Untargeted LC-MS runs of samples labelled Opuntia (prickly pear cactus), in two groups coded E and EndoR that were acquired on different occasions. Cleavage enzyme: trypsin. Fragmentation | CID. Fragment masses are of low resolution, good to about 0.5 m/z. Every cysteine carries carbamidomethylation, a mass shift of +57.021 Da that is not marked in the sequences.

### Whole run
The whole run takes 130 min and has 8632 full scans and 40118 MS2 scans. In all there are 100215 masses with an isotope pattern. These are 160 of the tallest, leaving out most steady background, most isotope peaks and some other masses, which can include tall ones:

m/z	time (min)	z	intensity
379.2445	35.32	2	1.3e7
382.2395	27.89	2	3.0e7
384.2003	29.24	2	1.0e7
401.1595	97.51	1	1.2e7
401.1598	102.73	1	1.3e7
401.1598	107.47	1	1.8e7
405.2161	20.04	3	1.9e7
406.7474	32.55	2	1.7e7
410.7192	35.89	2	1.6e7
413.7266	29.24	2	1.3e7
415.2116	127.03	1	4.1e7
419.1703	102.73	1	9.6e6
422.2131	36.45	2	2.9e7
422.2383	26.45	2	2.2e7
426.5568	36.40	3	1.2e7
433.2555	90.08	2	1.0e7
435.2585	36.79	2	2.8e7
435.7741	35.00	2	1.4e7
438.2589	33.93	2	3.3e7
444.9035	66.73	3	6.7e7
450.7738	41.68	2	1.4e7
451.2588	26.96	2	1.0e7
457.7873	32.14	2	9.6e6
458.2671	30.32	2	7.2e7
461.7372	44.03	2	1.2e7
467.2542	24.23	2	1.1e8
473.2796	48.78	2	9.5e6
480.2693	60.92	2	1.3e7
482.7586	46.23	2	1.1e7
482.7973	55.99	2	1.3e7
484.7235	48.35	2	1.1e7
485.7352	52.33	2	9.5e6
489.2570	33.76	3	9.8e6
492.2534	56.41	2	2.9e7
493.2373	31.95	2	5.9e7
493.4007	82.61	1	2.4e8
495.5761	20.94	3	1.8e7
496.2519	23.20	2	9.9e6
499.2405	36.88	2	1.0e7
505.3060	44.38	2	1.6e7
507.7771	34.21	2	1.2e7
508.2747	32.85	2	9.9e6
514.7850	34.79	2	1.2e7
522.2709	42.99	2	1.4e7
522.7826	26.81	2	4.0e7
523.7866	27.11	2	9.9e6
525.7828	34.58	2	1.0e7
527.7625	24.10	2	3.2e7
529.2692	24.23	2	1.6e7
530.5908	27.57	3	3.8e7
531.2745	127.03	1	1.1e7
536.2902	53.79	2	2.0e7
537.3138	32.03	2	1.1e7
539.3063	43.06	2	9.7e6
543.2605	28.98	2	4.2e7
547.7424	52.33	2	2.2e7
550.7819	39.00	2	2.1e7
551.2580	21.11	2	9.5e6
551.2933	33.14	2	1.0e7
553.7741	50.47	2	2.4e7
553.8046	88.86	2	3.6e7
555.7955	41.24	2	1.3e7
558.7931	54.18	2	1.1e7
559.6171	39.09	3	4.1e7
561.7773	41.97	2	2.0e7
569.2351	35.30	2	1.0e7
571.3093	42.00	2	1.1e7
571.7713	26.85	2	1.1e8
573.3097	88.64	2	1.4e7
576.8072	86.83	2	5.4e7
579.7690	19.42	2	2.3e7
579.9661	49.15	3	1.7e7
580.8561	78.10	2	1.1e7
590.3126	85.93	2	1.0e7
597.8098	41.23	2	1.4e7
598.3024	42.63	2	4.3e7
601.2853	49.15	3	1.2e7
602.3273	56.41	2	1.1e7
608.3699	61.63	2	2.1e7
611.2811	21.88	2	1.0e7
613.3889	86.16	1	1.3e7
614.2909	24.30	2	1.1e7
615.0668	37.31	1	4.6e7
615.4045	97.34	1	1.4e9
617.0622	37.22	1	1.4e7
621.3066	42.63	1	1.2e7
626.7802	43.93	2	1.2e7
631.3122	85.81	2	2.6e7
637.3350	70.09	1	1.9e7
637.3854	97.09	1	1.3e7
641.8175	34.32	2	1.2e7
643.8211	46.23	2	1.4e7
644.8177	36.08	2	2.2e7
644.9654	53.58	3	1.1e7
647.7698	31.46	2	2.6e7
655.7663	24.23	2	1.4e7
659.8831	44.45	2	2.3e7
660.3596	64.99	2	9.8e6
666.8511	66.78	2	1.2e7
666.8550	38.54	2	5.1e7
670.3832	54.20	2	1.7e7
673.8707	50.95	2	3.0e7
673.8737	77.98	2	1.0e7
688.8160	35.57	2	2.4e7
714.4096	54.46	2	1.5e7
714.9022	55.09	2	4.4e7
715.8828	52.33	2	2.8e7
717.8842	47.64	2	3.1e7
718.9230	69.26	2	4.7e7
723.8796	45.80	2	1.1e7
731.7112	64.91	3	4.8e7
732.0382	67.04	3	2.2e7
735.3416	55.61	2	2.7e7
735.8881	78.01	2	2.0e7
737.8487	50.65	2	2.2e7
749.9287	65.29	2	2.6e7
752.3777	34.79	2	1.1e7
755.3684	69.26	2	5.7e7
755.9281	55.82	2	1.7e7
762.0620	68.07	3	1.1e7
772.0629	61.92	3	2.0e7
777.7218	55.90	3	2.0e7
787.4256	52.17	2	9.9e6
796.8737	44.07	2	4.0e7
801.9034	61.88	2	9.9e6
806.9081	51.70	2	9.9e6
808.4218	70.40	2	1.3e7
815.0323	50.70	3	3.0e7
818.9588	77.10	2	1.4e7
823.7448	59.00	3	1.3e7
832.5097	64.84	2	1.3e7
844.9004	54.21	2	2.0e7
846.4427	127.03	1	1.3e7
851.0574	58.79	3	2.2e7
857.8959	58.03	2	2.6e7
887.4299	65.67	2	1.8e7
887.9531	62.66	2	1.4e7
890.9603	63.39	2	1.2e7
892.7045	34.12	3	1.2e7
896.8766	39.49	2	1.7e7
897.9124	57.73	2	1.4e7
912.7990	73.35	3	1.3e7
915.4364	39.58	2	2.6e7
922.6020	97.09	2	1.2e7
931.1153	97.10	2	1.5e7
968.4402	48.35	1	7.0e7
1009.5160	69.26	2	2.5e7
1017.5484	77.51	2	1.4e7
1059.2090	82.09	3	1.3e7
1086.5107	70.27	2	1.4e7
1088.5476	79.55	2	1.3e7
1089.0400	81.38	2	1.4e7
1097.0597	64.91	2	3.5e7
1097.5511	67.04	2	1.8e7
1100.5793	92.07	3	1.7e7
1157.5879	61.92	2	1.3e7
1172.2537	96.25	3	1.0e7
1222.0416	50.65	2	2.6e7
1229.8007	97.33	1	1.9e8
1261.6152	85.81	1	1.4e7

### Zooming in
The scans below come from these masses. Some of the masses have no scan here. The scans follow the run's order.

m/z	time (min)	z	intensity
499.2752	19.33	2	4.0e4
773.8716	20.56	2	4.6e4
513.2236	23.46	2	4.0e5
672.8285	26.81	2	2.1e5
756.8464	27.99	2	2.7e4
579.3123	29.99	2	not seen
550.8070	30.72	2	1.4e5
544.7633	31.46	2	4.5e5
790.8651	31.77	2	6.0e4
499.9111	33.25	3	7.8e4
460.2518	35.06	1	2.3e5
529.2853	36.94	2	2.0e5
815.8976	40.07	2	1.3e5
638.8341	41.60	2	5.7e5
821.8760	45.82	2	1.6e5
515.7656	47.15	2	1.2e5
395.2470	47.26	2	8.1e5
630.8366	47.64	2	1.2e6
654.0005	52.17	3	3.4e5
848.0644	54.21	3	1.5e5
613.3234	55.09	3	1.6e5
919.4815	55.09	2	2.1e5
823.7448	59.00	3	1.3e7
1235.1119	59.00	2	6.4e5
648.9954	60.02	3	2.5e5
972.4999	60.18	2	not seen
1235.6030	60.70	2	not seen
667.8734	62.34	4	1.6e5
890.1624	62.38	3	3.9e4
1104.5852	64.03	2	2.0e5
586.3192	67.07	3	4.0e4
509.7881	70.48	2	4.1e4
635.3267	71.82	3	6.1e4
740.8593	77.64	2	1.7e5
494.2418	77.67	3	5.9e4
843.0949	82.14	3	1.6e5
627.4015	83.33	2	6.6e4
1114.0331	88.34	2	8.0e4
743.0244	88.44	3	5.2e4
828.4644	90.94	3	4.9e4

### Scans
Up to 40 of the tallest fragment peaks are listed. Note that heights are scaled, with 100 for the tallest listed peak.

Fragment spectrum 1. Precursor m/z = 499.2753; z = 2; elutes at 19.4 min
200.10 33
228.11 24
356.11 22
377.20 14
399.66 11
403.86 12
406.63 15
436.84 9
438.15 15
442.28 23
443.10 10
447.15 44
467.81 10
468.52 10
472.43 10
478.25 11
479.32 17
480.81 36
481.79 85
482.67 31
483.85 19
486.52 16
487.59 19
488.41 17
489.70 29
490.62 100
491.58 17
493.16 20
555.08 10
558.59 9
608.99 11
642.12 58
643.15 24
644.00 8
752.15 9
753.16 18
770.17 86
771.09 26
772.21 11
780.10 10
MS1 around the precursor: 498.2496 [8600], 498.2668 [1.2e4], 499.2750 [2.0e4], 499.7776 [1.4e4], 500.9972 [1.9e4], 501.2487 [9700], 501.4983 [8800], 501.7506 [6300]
Peak labels: {"y7": 770.17, "y6": 642.12, "a2 or y2-H2O": 200.10, "y7 isotope": 771.09, "b2": 228.11, "y8²⁺": 442.28, "b3": 356.11, "b7": 780.10, "y5": 555.08}
ID: NLQSSLHAK, probability 0.99

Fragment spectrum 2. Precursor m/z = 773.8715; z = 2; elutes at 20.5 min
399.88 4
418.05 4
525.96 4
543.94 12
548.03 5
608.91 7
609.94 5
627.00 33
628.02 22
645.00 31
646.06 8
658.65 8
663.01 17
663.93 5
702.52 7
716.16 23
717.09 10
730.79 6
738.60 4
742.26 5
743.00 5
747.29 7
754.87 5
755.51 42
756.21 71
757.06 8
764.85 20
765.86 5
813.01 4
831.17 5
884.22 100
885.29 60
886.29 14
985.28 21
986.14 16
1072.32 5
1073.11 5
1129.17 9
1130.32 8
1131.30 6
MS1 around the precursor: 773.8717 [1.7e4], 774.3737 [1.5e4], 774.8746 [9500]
Peak labels: {"y10": 884.22, "y10 isotope": 885.29, "b8-H2O": 645.00, "y8": 716.16, "y11": 985.28, "precursor-H2O²⁺": 764.85, "b8": 663.01, "y11 isotope": 986.14, "b7-H2O": 543.94, "y8 isotope": 717.09, "b8-H2O isotope": 646.06, "b10": 831.17, "y12": 1072.32, "y6": 548.03, "b8 isotope": 663.93, "b5-H2O": 399.88, "b5": 418.05}
ID: GSSGEGSTPAPASATAAK, probability 0.90

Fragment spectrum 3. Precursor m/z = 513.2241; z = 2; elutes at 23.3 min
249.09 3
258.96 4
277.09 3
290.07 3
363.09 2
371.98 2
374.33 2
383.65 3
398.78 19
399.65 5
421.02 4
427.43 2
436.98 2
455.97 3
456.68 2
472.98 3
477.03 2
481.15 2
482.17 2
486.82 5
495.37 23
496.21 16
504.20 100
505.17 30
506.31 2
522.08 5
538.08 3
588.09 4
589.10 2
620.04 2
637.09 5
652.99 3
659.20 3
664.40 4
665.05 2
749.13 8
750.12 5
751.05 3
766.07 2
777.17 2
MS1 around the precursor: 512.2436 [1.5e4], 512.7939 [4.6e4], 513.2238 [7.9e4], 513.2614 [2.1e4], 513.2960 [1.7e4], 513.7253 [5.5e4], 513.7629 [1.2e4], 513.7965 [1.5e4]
Peak labels: {"precursor-H2O²⁺": 504.20, "y4": 522.08, "y5": 637.09, "b2-NH3": 258.96, "b5-NH3": 588.09, "y3": 421.02, "y2": 290.07, "b3-NH3": 371.98, "b5-NH3 isotope": 589.10}
ID: QM[Oxidation]LDTMDR, probability 0.95

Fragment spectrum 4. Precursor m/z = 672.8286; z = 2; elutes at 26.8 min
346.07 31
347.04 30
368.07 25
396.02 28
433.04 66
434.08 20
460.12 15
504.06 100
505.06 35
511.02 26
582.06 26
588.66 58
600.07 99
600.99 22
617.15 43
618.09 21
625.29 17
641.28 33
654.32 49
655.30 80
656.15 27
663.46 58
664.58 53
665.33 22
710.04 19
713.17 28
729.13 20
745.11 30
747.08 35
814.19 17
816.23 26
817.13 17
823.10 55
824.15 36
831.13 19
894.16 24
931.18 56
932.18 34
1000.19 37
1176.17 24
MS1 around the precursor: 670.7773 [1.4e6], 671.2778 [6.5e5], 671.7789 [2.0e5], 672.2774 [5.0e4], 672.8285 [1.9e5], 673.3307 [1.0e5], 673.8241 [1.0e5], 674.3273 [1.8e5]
Peak labels: {"y6": 504.06, "b6": 600.07, "y5": 433.04, "precursor-H2O²⁺": 663.46, "y10": 931.18, "y7": 617.15, "y6 isotope": 505.06, "y10 isotope": 932.18, "y4": 346.07, "y8": 745.11, "b4-H2O": 396.02, "b6-H2O": 582.06, "y9": 816.23, "b5-H2O": 511.02, "b9-H2O": 894.16, "b6 isotope": 600.99, "y7 isotope": 618.09, "y5 isotope": 434.08, "b7-H2O": 710.04, "y9 isotope": 817.13}
ID: EQGVDAQIASGGGR, probability 0.99

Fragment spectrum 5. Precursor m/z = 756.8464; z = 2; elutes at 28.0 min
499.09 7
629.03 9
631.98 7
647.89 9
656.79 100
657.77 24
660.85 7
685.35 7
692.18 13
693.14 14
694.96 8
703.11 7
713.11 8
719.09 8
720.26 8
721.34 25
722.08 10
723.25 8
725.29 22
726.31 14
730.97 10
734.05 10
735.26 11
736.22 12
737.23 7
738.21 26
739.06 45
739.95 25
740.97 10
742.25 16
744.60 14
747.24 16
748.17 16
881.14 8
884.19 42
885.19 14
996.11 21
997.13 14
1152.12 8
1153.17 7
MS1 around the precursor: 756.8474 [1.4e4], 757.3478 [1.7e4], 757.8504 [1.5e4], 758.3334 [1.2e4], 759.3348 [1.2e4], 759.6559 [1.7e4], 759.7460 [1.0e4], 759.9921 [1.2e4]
Peak labels: {"y13²⁺": 656.79, "precursor-H2O²⁺": 748.17, "y7": 693.14}
ID: TVCGVDSTSDSIGSK, probability 0.90

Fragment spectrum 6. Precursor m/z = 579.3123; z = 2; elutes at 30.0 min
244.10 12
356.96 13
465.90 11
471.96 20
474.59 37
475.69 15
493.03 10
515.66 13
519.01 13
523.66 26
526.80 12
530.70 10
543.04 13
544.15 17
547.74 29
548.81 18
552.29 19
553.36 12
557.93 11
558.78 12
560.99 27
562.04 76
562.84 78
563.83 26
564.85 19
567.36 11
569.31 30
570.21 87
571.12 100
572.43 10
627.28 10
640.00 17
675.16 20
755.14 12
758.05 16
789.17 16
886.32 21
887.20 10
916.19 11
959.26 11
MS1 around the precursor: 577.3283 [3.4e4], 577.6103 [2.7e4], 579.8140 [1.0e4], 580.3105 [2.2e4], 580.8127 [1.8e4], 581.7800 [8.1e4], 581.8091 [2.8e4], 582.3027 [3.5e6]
Peak labels: {"precursor-NH3²⁺": 571.12, "precursor-H2O²⁺": 570.21, "y6": 562.04, "y7": 675.16, "y6-H2O": 544.15, "y8": 789.17, "y10": 959.26, "y11²⁺": 530.70}
ID: PTAVNLSDAAAK, probability 0.99

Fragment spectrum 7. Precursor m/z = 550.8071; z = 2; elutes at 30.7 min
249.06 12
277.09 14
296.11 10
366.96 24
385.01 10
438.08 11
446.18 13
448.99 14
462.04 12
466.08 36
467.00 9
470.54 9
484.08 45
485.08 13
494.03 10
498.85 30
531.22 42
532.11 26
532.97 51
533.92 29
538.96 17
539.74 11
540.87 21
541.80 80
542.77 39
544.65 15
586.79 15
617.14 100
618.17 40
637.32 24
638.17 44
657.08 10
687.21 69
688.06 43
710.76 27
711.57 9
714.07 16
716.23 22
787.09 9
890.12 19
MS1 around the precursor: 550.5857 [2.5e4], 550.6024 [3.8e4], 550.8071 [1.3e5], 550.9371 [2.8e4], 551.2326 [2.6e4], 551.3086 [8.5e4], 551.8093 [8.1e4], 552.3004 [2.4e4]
Peak labels: {"y6": 617.14, "precursor-H2O²⁺": 541.80, "b5": 484.08, "y6 isotope": 618.17, "b5-H2O": 466.08, "b4-H2O": 366.96, "y7": 716.23, "b5 isotope": 485.08, "b4": 385.01, "b3-H2O": 296.11, "b5-H2O isotope": 467.00, "y8": 787.09}
ID: ELAAVGTNVAR, probability 0.90

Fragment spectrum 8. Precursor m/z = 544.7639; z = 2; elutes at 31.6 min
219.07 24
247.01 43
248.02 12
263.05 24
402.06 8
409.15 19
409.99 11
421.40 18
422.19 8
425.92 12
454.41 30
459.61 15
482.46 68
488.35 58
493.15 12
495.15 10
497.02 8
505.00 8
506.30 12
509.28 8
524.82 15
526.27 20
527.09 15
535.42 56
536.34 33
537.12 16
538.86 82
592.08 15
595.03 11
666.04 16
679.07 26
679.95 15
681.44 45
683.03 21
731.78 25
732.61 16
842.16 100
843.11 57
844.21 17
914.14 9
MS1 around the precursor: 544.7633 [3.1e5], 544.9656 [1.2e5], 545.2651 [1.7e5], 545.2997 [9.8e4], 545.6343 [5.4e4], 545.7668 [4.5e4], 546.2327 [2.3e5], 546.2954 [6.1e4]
Peak labels: {"y7": 842.16, "y7 isotope": 843.11, "precursor-H2O²⁺": 535.42, "b2": 247.01, "y6": 679.07, "a2": 219.07, "y5": 592.08, "y6 isotope": 679.95, "y8²⁺": 495.15, "b8": 914.14, "b4": 497.02, "y4": 505.00}
ID: VFYSSCAVR, probability 0.99

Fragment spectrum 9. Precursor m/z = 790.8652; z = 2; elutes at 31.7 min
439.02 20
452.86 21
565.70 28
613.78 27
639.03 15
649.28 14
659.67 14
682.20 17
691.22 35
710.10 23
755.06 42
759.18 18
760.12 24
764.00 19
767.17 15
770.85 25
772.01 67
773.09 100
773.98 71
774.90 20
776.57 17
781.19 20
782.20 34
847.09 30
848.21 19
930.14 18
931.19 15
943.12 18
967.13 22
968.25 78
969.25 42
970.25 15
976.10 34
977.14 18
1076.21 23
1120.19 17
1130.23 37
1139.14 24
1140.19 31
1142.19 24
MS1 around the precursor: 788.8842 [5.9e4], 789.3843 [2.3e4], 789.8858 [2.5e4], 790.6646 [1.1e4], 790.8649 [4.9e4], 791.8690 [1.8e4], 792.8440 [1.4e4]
Peak labels: none made
ID: no reliable match

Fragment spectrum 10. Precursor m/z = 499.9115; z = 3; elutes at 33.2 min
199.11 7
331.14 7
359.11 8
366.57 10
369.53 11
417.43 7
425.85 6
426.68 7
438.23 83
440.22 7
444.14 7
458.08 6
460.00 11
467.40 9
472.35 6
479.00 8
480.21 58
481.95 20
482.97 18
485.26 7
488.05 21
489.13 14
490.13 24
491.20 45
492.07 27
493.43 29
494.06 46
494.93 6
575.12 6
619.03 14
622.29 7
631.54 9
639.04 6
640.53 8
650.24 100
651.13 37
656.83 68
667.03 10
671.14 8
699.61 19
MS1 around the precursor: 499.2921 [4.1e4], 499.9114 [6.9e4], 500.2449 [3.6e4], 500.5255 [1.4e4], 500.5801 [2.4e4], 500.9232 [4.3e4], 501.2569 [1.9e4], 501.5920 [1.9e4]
Peak labels: {"y11²⁺": 650.24, "precursor-H2O³⁺": 494.06, "y4": 490.13, "y5": 619.03, "y6²⁺": 366.57, "b2": 199.11, "b8²⁺": 440.22, "y4-H2O": 472.35}
ID: VVDDHSIIEDEAR, probability 0.90

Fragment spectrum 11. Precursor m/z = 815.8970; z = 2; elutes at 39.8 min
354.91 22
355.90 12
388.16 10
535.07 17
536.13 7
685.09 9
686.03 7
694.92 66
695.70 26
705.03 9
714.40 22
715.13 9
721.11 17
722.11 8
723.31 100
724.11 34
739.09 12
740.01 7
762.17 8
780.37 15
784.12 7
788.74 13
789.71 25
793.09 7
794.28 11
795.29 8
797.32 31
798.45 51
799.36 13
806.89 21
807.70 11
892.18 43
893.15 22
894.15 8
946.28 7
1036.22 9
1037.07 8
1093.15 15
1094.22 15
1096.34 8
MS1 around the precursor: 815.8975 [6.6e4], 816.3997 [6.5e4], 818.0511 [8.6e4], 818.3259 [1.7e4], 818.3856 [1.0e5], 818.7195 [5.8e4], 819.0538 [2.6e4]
Peak labels: {"y15²⁺": 723.31, "y14²⁺": 694.92, "y8": 892.18, "y8 isotope": 893.15, "precursor-H2O²⁺": 806.89, "b9-H2O": 721.11, "y5": 535.07, "y11": 1093.15, "b9": 739.09, "y4": 388.16, "y10": 1036.22, "b12": 1096.34, "b9 isotope": 740.01, "y5 isotope": 536.13}
ID: GQGPPTGGSPPYFGPSK, probability 0.99

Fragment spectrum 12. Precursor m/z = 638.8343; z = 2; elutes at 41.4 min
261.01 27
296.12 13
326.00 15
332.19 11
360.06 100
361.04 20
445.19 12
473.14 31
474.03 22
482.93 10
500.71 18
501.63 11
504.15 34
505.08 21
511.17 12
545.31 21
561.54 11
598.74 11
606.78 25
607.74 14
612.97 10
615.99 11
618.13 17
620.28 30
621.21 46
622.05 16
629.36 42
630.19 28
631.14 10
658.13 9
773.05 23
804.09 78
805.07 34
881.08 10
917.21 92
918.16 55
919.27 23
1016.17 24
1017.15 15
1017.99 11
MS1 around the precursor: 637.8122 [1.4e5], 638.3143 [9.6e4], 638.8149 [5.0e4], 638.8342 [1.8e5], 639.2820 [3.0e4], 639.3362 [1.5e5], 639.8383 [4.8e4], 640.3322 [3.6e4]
Peak labels: {"b3": 360.06, "y8": 917.21, "y7": 804.09, "y8 isotope": 918.16, "precursor-H2O²⁺": 629.36, "y4": 504.15, "y7 isotope": 805.07, "b4": 473.14, "b2": 261.01, "y9": 1016.17, "b7": 773.05, "b3 isotope": 361.04, "y5": 618.13, "y9 isotope": 1017.15, "a4": 445.19, "a3": 332.19}
ID: M[Oxidation]LVIGENPPYK, probability 0.98

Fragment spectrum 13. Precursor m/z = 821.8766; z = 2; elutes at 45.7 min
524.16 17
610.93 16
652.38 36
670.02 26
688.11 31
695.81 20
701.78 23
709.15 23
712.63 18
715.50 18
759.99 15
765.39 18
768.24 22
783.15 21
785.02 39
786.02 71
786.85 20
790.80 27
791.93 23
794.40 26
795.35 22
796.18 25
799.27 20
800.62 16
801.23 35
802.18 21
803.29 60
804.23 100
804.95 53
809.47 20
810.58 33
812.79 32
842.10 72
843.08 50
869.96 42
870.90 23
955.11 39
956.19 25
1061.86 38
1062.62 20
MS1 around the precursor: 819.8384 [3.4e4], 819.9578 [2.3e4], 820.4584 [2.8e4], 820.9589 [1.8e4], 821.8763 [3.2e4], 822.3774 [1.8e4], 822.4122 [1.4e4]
Peak labels: {"y8": 842.10, "y8 isotope": 843.08, "y9": 955.11, "y7": 785.02, "b8": 801.23, "precursor-H2O²⁺": 812.79, "b7": 688.11, "y6 or b7-H2O": 670.02, "y9 isotope": 956.19, "b8 isotope": 802.18, "b8-H2O": 783.15}
ID: SSVEDAVIGDTSGDYK, probability 0.90

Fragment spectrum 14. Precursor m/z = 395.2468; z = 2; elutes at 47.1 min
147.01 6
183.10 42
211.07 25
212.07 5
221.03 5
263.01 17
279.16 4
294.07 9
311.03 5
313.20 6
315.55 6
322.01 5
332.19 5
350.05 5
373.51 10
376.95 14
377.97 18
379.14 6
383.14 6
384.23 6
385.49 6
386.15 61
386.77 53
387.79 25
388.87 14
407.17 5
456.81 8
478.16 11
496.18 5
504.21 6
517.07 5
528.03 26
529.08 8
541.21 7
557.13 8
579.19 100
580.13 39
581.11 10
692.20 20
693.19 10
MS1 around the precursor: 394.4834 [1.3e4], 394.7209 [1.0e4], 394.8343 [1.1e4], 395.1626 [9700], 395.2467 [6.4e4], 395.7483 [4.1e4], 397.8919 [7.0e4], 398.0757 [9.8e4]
Peak labels: {"y5": 579.19, "precursor-H2O²⁺": 386.15, "a2": 183.10, "y5 isotope": 580.13, "b2": 211.07, "y6": 692.20, "y4": 478.16, "y6 isotope": 693.19, "y2 or b3-H2O": 294.07, "b4": 383.14, "y1": 147.01, "b5": 496.18, "y3": 407.17}
ID: PLTALFK, probability 0.99

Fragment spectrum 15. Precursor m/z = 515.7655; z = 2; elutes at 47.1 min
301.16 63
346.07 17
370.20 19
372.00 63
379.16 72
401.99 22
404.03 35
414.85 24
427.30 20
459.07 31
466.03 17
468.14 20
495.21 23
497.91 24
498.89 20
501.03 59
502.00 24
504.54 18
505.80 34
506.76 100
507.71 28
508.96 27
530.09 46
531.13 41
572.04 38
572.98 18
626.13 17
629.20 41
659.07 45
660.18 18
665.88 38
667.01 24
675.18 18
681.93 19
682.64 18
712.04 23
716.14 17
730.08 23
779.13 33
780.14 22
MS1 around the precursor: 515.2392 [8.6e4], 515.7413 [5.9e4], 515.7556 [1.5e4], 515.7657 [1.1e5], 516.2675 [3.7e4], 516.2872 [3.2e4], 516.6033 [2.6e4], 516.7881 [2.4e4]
Peak labels: {"precursor-H2O²⁺": 506.76, "y3": 301.16, "y4": 372.00, "b4": 501.03, "y6": 530.09, "b6": 659.07, "y7": 629.20, "b5": 572.04, "y5": 459.07, "b4 isotope": 502.00, "b7": 730.08, "b3": 401.99, "b5 isotope": 572.98, "b6 isotope": 660.18}
ID: [Acetyl]-MEVVASAPGK, probability 0.98

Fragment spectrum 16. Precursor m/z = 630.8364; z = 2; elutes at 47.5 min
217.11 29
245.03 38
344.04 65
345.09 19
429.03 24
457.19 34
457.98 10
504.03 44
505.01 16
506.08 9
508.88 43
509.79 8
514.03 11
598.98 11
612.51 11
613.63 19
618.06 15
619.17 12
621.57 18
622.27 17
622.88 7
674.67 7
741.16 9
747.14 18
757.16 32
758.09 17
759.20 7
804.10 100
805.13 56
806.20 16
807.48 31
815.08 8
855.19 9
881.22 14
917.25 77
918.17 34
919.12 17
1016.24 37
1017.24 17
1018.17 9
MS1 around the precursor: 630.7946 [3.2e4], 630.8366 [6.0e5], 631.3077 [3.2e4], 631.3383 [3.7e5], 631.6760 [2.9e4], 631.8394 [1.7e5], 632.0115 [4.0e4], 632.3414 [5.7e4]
Relative to scan 12, the neutral mass is about 16.00 Da lighter. Shared peaks include scan 12's y4, y5, y7, y8 and y9. Shifted by that mass: that scan's b2 to 245.03, b3 to 344.04, b4 to 457.19, b7 to 757.16.
Peak labels: {"y7": 804.10, "y8": 917.25, "b3": 344.04, "y7 isotope": 805.13, "y4": 504.03, "y9²⁺": 508.88, "b2": 245.03, "y9": 1016.24, "y8 isotope": 918.17, "b4": 457.19, "b7": 757.16, "a2": 217.11, "a4": 429.03, "precursor-H2O²⁺": 621.57, "y6": 747.14, "y9 isotope": 1017.24, "b7 isotope": 758.09, "y4 isotope": 505.01, "y5": 618.06, "b5": 514.03}
ID: MLVIGENPPYK, probability 0.99

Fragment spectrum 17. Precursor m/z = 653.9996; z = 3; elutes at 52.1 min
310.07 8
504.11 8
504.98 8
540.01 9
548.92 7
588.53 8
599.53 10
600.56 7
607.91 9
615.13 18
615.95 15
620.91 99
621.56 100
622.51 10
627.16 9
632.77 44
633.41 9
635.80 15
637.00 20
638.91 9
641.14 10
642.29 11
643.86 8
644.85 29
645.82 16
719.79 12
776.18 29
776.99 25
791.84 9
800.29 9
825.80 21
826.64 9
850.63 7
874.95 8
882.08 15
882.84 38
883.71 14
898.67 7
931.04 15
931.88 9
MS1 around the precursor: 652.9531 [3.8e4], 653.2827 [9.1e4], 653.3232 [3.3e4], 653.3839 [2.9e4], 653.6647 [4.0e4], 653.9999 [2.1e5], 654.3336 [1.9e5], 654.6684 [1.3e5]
Peak labels: {"y16³⁺": 620.91, "y15²⁺": 882.84, "y14²⁺": 825.80, "y16²⁺": 931.04, "y12²⁺": 719.79, "b11-H2O²⁺": 607.91, "b14²⁺": 800.29, "b3": 310.07, "b16-H2O²⁺": 898.67}
ID: VPLVLM[Oxidation]NSFNTHDDTLK, probability 0.99

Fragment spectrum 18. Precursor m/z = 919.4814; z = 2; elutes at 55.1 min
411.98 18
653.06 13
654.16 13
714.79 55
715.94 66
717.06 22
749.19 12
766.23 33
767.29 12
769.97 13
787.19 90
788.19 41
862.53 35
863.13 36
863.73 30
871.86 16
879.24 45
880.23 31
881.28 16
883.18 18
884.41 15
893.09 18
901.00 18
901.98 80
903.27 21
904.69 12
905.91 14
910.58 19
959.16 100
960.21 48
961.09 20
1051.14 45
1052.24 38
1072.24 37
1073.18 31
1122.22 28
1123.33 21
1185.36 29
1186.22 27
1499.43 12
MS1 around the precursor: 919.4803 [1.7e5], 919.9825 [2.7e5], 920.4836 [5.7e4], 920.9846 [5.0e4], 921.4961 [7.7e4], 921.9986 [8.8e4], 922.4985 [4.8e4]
Peak labels: {"y9": 959.16, "y7": 787.19, "y8": 901.98, "y6": 715.94, "y9 isotope": 960.21, "b8": 879.24, "b10": 1051.14, "y7 isotope": 788.19, "b10 isotope": 1052.24, "y10": 1072.24, "y16²⁺": 863.13, "b7": 766.23, "y10 isotope": 1073.18, "b8 isotope": 880.23, "y11": 1185.36, "b11": 1122.22, "y11 isotope": 1186.22, "y6 isotope": 717.06, "b11 isotope": 1123.33, "y7-NH3": 769.97, "b6": 653.06, "b7-NH3": 749.19, "b7 isotope": 767.29, "y14": 1499.43}
ID: LPQGEQLLGDAPETIEK, probability 0.99

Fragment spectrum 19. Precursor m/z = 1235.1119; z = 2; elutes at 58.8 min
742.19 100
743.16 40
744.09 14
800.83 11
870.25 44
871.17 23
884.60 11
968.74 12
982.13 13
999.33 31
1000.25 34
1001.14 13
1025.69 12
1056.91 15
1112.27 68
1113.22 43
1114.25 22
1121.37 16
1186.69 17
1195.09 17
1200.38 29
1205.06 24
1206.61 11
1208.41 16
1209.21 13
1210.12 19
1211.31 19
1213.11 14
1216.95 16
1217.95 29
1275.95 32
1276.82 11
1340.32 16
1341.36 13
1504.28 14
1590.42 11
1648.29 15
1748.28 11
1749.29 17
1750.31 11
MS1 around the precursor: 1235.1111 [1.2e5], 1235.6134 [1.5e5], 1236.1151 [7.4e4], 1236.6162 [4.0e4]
Peak labels: {"y7": 742.19, "y10": 1112.27, "y8": 870.25, "y10 isotope": 1113.22, "y7 isotope": 743.16, "y18²⁺": 1000.25, "y9": 999.33, "y8 isotope": 871.17, "y12": 1340.32, "y12 isotope": 1341.36, "y14": 1590.42}
ID: VEELSYTGSYLDIEKPINAGDR, probability 0.99

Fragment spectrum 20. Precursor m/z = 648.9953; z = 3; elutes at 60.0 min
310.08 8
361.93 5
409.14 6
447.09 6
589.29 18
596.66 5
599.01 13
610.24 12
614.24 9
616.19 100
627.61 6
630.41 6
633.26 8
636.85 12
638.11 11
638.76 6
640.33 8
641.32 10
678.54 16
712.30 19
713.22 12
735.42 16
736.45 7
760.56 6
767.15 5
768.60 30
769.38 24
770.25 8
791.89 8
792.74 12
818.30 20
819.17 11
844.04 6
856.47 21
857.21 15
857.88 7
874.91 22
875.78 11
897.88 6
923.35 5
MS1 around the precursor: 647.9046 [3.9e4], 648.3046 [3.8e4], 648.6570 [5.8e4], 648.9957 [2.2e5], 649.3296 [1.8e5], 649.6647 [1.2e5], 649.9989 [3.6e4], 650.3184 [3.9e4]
Compared with scan 17, this peptide measures about 15.01 Da lighter. Recurring here: scan 17's b3. Moved by the same mass, divided by the ion's charge: scan 17's b14²⁺ to 792.74, y12²⁺ to 712.30, y14²⁺ to 818.30, y15²⁺ to 874.91, y16²⁺ to 923.35.
Peak labels: {"y16³⁺": 616.19, "b7 or y13²⁺": 768.60, "y15²⁺": 874.91, "y14²⁺": 818.30, "y12²⁺": 712.30, "y10²⁺": 589.29, "b13²⁺": 735.42, "b14²⁺": 792.74, "b3": 310.08, "b4": 409.14, "y16²⁺": 923.35}
ID: VPLVLMN[Deamidated]SFNTHDDTLK, probability 0.50; else VPLVLMNSFN[Deamidated]THDDTLK, probability 0.40

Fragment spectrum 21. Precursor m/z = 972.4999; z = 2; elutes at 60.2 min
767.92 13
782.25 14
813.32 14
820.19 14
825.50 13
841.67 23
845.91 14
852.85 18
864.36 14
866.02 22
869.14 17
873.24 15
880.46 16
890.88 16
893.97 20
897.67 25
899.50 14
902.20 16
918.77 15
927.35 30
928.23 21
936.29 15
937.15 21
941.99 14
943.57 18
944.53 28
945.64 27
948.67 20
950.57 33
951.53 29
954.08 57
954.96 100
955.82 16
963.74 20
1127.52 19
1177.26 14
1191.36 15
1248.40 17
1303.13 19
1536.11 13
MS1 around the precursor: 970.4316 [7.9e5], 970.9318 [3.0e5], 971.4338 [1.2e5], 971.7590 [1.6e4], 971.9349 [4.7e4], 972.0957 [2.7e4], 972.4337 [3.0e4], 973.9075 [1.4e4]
Peak labels: {"precursor-H2O²⁺": 963.74, "y8": 943.57}
ID: VPLVLMNSFNTHDDTLK, probability 0.90

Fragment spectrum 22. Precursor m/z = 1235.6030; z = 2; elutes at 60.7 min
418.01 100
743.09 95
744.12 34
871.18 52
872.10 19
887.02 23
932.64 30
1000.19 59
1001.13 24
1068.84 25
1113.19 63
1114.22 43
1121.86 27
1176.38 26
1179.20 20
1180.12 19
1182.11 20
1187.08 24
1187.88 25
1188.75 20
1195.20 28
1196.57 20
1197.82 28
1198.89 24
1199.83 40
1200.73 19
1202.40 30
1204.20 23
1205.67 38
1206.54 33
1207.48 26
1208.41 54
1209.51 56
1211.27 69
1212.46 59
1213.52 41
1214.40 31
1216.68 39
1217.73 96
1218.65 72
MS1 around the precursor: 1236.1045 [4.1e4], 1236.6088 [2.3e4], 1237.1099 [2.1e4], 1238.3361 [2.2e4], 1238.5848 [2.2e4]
Peak labels: {"y4": 418.01, "y7": 743.09, "y9": 1000.19, "y8": 871.18, "y7 isotope": 744.12, "y20²⁺": 1121.86, "y9 isotope": 1001.13, "y8 isotope": 872.10}
ID: VEELSYTGSYLDIEKPIN[Deamidated]AGDR, probability 0.55

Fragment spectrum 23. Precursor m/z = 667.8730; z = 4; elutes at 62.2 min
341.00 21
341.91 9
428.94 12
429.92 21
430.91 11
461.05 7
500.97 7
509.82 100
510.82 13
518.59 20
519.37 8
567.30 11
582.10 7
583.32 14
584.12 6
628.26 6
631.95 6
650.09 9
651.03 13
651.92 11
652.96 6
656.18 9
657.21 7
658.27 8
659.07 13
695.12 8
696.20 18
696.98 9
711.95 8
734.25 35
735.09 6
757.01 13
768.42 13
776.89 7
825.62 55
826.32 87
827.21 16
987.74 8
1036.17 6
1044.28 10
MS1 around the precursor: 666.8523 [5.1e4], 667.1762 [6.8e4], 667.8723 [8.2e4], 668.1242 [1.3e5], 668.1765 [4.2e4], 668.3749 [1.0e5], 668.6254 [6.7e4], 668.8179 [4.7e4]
Peak labels: {"y9²⁺": 509.82, "b15²⁺": 826.32, "b20³⁺": 734.25, "y3": 341.00, "b14²⁺": 768.42, "b18³⁺": 659.07, "y10²⁺ or b10-H2O²⁺": 567.30, "b19²⁺": 1044.28, "b13²⁺": 711.95, "b18²⁺": 987.74, "b21³⁺": 776.89}
ID: AVEKPIYNHVTGLLDPPELIQPPK, probability 0.90

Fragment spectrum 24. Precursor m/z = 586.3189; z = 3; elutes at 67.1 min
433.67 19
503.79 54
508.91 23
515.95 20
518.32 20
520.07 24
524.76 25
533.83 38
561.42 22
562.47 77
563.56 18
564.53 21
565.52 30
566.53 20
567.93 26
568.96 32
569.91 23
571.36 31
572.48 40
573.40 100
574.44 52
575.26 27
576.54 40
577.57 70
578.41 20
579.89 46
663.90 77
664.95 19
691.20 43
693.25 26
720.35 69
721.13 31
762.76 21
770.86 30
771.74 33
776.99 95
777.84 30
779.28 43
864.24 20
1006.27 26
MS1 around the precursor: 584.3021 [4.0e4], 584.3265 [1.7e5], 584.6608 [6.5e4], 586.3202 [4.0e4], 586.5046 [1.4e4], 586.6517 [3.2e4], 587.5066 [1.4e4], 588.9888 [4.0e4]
Peak labels: {"y14²⁺": 776.99, "y12²⁺": 663.90, "b11²⁺": 562.47, "y13²⁺": 720.35, "y6": 691.20, "b10²⁺": 533.83, "b10-H2O²⁺": 524.76, "b8²⁺": 433.67}
ID: GFLLGHLQSLGQDFPK, probability 0.85

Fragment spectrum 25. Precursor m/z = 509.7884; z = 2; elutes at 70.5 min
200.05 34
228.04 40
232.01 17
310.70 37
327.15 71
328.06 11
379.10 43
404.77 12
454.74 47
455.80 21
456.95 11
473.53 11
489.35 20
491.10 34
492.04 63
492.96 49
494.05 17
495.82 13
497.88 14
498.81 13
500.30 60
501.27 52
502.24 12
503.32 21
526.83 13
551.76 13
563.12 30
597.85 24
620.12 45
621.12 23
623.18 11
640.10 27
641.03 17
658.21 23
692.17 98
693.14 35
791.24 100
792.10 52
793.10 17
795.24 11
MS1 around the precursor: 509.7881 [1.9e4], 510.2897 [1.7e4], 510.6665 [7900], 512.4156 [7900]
Peak labels: {"y7": 791.24, "y6": 692.17, "b3": 327.15, "y4": 492.04, "precursor-H2O²⁺": 500.30, "y7 isotope": 792.10, "y3": 379.10, "b2": 228.04, "y6 isotope": 693.14, "a2": 200.05, "y5": 563.12, "b6": 640.10, "y2": 232.01, "b6-NH3": 623.18}
ID: NLVEALFGR, probability 0.99

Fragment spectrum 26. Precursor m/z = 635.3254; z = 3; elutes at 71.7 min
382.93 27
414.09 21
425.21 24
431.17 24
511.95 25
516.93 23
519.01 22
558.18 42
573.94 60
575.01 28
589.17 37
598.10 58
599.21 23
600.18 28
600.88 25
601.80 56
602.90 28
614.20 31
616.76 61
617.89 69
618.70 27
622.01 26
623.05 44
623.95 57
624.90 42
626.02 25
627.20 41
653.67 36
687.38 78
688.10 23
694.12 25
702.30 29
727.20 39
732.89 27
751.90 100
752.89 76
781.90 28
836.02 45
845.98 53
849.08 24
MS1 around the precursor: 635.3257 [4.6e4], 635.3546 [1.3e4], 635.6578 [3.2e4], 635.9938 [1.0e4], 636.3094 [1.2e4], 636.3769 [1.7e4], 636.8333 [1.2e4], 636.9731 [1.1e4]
Peak labels: {"y6": 573.94, "b6": 598.10, "b11²⁺": 601.80, "b16²⁺": 836.02, "b7": 727.20, "y11²⁺": 589.17, "y12²⁺": 653.67, "y7": 702.30, "y6 isotope": 575.01, "b13²⁺": 694.12, "y8²⁺": 425.21, "y8": 849.08, "b6 isotope": 599.21, "y5": 516.93}
ID: WGGALIELSQFQGPADSK, probability 0.90

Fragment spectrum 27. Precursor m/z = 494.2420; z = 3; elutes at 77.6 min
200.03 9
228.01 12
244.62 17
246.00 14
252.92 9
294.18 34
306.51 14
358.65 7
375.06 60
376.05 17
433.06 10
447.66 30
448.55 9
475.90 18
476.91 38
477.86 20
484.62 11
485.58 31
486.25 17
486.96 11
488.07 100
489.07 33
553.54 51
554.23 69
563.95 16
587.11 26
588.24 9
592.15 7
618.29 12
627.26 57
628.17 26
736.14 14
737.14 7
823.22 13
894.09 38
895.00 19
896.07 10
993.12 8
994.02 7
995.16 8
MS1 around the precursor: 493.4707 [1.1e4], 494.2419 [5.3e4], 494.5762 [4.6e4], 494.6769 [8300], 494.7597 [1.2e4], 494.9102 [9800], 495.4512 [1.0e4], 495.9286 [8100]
Peak labels: {"y3 or b3": 375.06, "y11²⁺": 627.26, "y10²⁺ or b10²⁺": 553.54, "b8": 894.09, "y5²⁺": 294.18, "b8²⁺": 447.66, "y5": 587.11, "b8 isotope": 895.00, "y4²⁺": 244.62, "y2": 246.00, "b2": 228.01, "b11²⁺ or y11-H2O²⁺": 618.29, "a2": 200.03, "y5 isotope": 588.24, "b9": 993.12, "y6²⁺": 358.65}
ID: NLFSDMGEVLEAR, probability 0.99

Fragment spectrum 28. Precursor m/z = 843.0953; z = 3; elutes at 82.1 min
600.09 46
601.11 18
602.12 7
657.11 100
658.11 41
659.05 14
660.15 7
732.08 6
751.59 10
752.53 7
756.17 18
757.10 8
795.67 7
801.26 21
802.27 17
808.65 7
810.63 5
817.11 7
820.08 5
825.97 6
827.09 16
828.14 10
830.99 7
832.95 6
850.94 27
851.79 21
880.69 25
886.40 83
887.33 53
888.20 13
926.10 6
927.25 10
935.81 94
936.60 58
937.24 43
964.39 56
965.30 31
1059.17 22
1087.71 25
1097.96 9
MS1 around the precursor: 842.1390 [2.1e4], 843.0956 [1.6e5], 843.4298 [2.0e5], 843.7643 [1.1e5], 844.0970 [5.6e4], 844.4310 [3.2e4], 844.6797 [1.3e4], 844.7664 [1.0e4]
Peak labels: {"y7": 657.11, "b19²⁺": 935.81, "b18²⁺ or b9": 886.40, "b20²⁺": 964.39, "y6": 600.09, "y7 isotope": 658.11, "b17²⁺": 850.94, "b16²⁺ or a8": 801.26, "y6 isotope": 601.11, "y8": 756.17, "y9": 827.09, "b15²⁺": 751.59, "y9 isotope": 828.14, "b23²⁺": 1097.96, "y8 isotope": 757.10, "b7": 732.08}
ID: APSMPFTPGMEAVGEVVAVGPGLTGR, probability 0.90

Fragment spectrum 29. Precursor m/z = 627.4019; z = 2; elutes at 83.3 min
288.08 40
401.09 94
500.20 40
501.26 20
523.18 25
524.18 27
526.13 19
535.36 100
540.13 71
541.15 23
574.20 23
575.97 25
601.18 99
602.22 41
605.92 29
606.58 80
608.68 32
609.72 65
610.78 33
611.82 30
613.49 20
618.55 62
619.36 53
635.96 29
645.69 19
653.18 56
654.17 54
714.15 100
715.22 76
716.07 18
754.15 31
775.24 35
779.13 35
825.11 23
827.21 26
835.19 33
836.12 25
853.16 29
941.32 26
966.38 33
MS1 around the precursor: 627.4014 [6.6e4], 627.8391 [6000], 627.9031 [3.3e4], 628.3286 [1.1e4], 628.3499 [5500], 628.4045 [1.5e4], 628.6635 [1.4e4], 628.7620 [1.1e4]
Peak labels: {"y9²⁺": 535.36, "y6": 714.15, "y5": 601.18, "y3": 401.09, "b5": 540.13, "precursor-H2O²⁺": 618.55, "b6": 653.18, "y5 isotope": 602.22, "y2": 288.08, "y4": 500.20, "b9": 966.38, "b7": 754.15, "y8": 941.32, "b5-NH3": 523.18, "b5 isotope": 541.15, "y9-H2O²⁺": 526.13}
ID: ALQNLITVLLR, probability 0.99

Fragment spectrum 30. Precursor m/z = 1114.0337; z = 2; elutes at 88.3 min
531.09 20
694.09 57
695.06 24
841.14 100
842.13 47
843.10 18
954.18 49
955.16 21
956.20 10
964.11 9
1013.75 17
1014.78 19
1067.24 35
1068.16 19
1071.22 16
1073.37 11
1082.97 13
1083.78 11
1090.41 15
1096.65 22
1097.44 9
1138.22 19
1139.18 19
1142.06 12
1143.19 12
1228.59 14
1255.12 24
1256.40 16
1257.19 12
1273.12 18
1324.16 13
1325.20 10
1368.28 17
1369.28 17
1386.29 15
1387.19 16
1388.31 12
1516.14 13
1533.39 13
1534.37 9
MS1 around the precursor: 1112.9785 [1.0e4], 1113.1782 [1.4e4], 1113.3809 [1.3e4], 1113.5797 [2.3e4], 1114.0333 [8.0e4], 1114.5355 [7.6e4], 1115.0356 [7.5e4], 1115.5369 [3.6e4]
Peak labels: {"y6": 841.14, "y5": 694.09, "y7": 954.18, "y6 isotope": 842.13, "y8": 1067.24, "y5 isotope": 695.06, "y7 isotope": 955.16, "y4": 531.09, "y8 isotope": 1068.16, "y9": 1138.22, "b11": 1273.12, "b12-NH3": 1369.28, "b12-H2O": 1368.28, "y16²⁺": 1013.75, "b9-H2O": 1071.22, "b11-NH3": 1256.40, "b12": 1386.29, "b13": 1533.39, "b13 isotope": 1534.37}
ID: SITGDWNEWALLFYNQNR, probability 0.90

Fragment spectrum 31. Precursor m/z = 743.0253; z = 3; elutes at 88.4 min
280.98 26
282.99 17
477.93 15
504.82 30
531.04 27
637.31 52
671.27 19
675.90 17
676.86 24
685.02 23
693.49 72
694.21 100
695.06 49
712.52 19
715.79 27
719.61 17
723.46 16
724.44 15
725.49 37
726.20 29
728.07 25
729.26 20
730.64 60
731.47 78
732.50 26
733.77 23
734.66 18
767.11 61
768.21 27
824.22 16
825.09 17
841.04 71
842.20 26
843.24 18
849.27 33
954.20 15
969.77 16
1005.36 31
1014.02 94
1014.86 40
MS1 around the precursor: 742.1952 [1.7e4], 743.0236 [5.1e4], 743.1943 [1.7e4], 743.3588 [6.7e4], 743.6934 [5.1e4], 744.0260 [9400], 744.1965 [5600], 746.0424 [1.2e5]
The same neutral mass as scan 30, at another charge and at about the same time. Recurring here: scan 30's y4, y5, y6, y7 and y16²⁺.
Peak labels: {"y5": 694.21, "y16²⁺": 1014.02, "b12²⁺": 693.49, "y6": 841.04, "b13²⁺": 767.11, "b11²⁺": 637.31, "y5 isotope": 695.06, "b14²⁺": 849.27, "y4": 531.04, "y6 isotope": 842.20, "y6-NH3": 824.22, "b16²⁺": 969.77, "y7": 954.20}
ID: SITGDWNEWALLFYNQNR, probability 0.90

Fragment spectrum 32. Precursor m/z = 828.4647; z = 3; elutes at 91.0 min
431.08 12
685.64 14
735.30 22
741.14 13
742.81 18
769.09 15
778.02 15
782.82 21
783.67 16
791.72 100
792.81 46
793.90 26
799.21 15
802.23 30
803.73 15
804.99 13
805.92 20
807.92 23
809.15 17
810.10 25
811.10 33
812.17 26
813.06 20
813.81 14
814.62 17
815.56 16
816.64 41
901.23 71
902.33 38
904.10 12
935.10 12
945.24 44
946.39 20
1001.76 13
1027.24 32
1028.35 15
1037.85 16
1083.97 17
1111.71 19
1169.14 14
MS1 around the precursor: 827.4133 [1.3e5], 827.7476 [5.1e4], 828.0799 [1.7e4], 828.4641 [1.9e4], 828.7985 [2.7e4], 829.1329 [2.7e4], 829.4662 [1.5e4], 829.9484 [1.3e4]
Peak labels: {"b15²⁺": 791.72, "y8": 901.23, "y8 isotope": 902.33, "b19²⁺": 1027.24, "y15²⁺": 807.92, "b14²⁺": 742.81, "b20²⁺": 1083.97, "y13²⁺ or b13²⁺": 685.64, "b22²⁺ or y22-H2O²⁺": 1169.14, "y4": 431.08}
ID: KELDALLSDEALANVPFLILGNK, probability 0.90

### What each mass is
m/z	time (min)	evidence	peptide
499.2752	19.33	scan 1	NLQSSLHAK
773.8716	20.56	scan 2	GSSGEGSTPAPASATAAK
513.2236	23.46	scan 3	QM[Oxidation]LDTMDR
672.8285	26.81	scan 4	EQGVDAQIASGGGR
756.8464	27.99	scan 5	TVCGVDSTSDSIGSK
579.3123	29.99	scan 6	PTAVNLSDAAAK
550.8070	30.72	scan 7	ELAAVGTNVAR
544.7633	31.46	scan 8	VFYSSCAVR
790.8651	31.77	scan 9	unlabelled
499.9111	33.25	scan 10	VVDDHSIIEDEAR
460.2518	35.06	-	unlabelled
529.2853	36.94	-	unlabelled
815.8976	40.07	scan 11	GQGPPTGGSPPYFGPSK
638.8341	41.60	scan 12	M[Oxidation]LVIGENPPYK
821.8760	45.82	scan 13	SSVEDAVIGDTSGDYK
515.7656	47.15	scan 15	[Acetyl]-MEVVASAPGK
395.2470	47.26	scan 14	PLTALFK
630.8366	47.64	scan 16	MLVIGENPPYK
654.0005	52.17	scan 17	VPLVLM[Oxidation]NSFNTHDDTLK
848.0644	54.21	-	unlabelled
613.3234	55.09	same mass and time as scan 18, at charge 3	LPQGEQLLGDAPETIEK
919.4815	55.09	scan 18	LPQGEQLLGDAPETIEK
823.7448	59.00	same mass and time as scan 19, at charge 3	VEELSYTGSYLDIEKPINAGDR
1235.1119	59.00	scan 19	VEELSYTGSYLDIEKPINAGDR
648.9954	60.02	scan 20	VPLVLMN[Deamidated]SFNTHDDTLK (site uncertain)
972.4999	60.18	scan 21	VPLVLMNSFNTHDDTLK
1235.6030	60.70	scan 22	VEELSYTGSYLDIEKPIN[Deamidated]AGDR (uncertain)
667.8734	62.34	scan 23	AVEKPIYNHVTGLLDPPELIQPPK
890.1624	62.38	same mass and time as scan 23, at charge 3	AVEKPIYNHVTGLLDPPELIQPPK
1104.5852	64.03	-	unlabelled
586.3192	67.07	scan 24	GFLLGHLQSLGQDFPK
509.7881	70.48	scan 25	NLVEALFGR
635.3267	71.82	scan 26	WGGALIELSQFQGPADSK
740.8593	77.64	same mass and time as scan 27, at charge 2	NLFSDMGEVLEAR
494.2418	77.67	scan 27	NLFSDMGEVLEAR
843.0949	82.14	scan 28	APSMPFTPGMEAVGEVVAVGPGLTGR
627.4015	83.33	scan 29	ALQNLITVLLR
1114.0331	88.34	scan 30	SITGDWNEWALLFYNQNR
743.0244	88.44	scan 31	SITGDWNEWALLFYNQNR
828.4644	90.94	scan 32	KELDALLSDEALANVPFLILGNK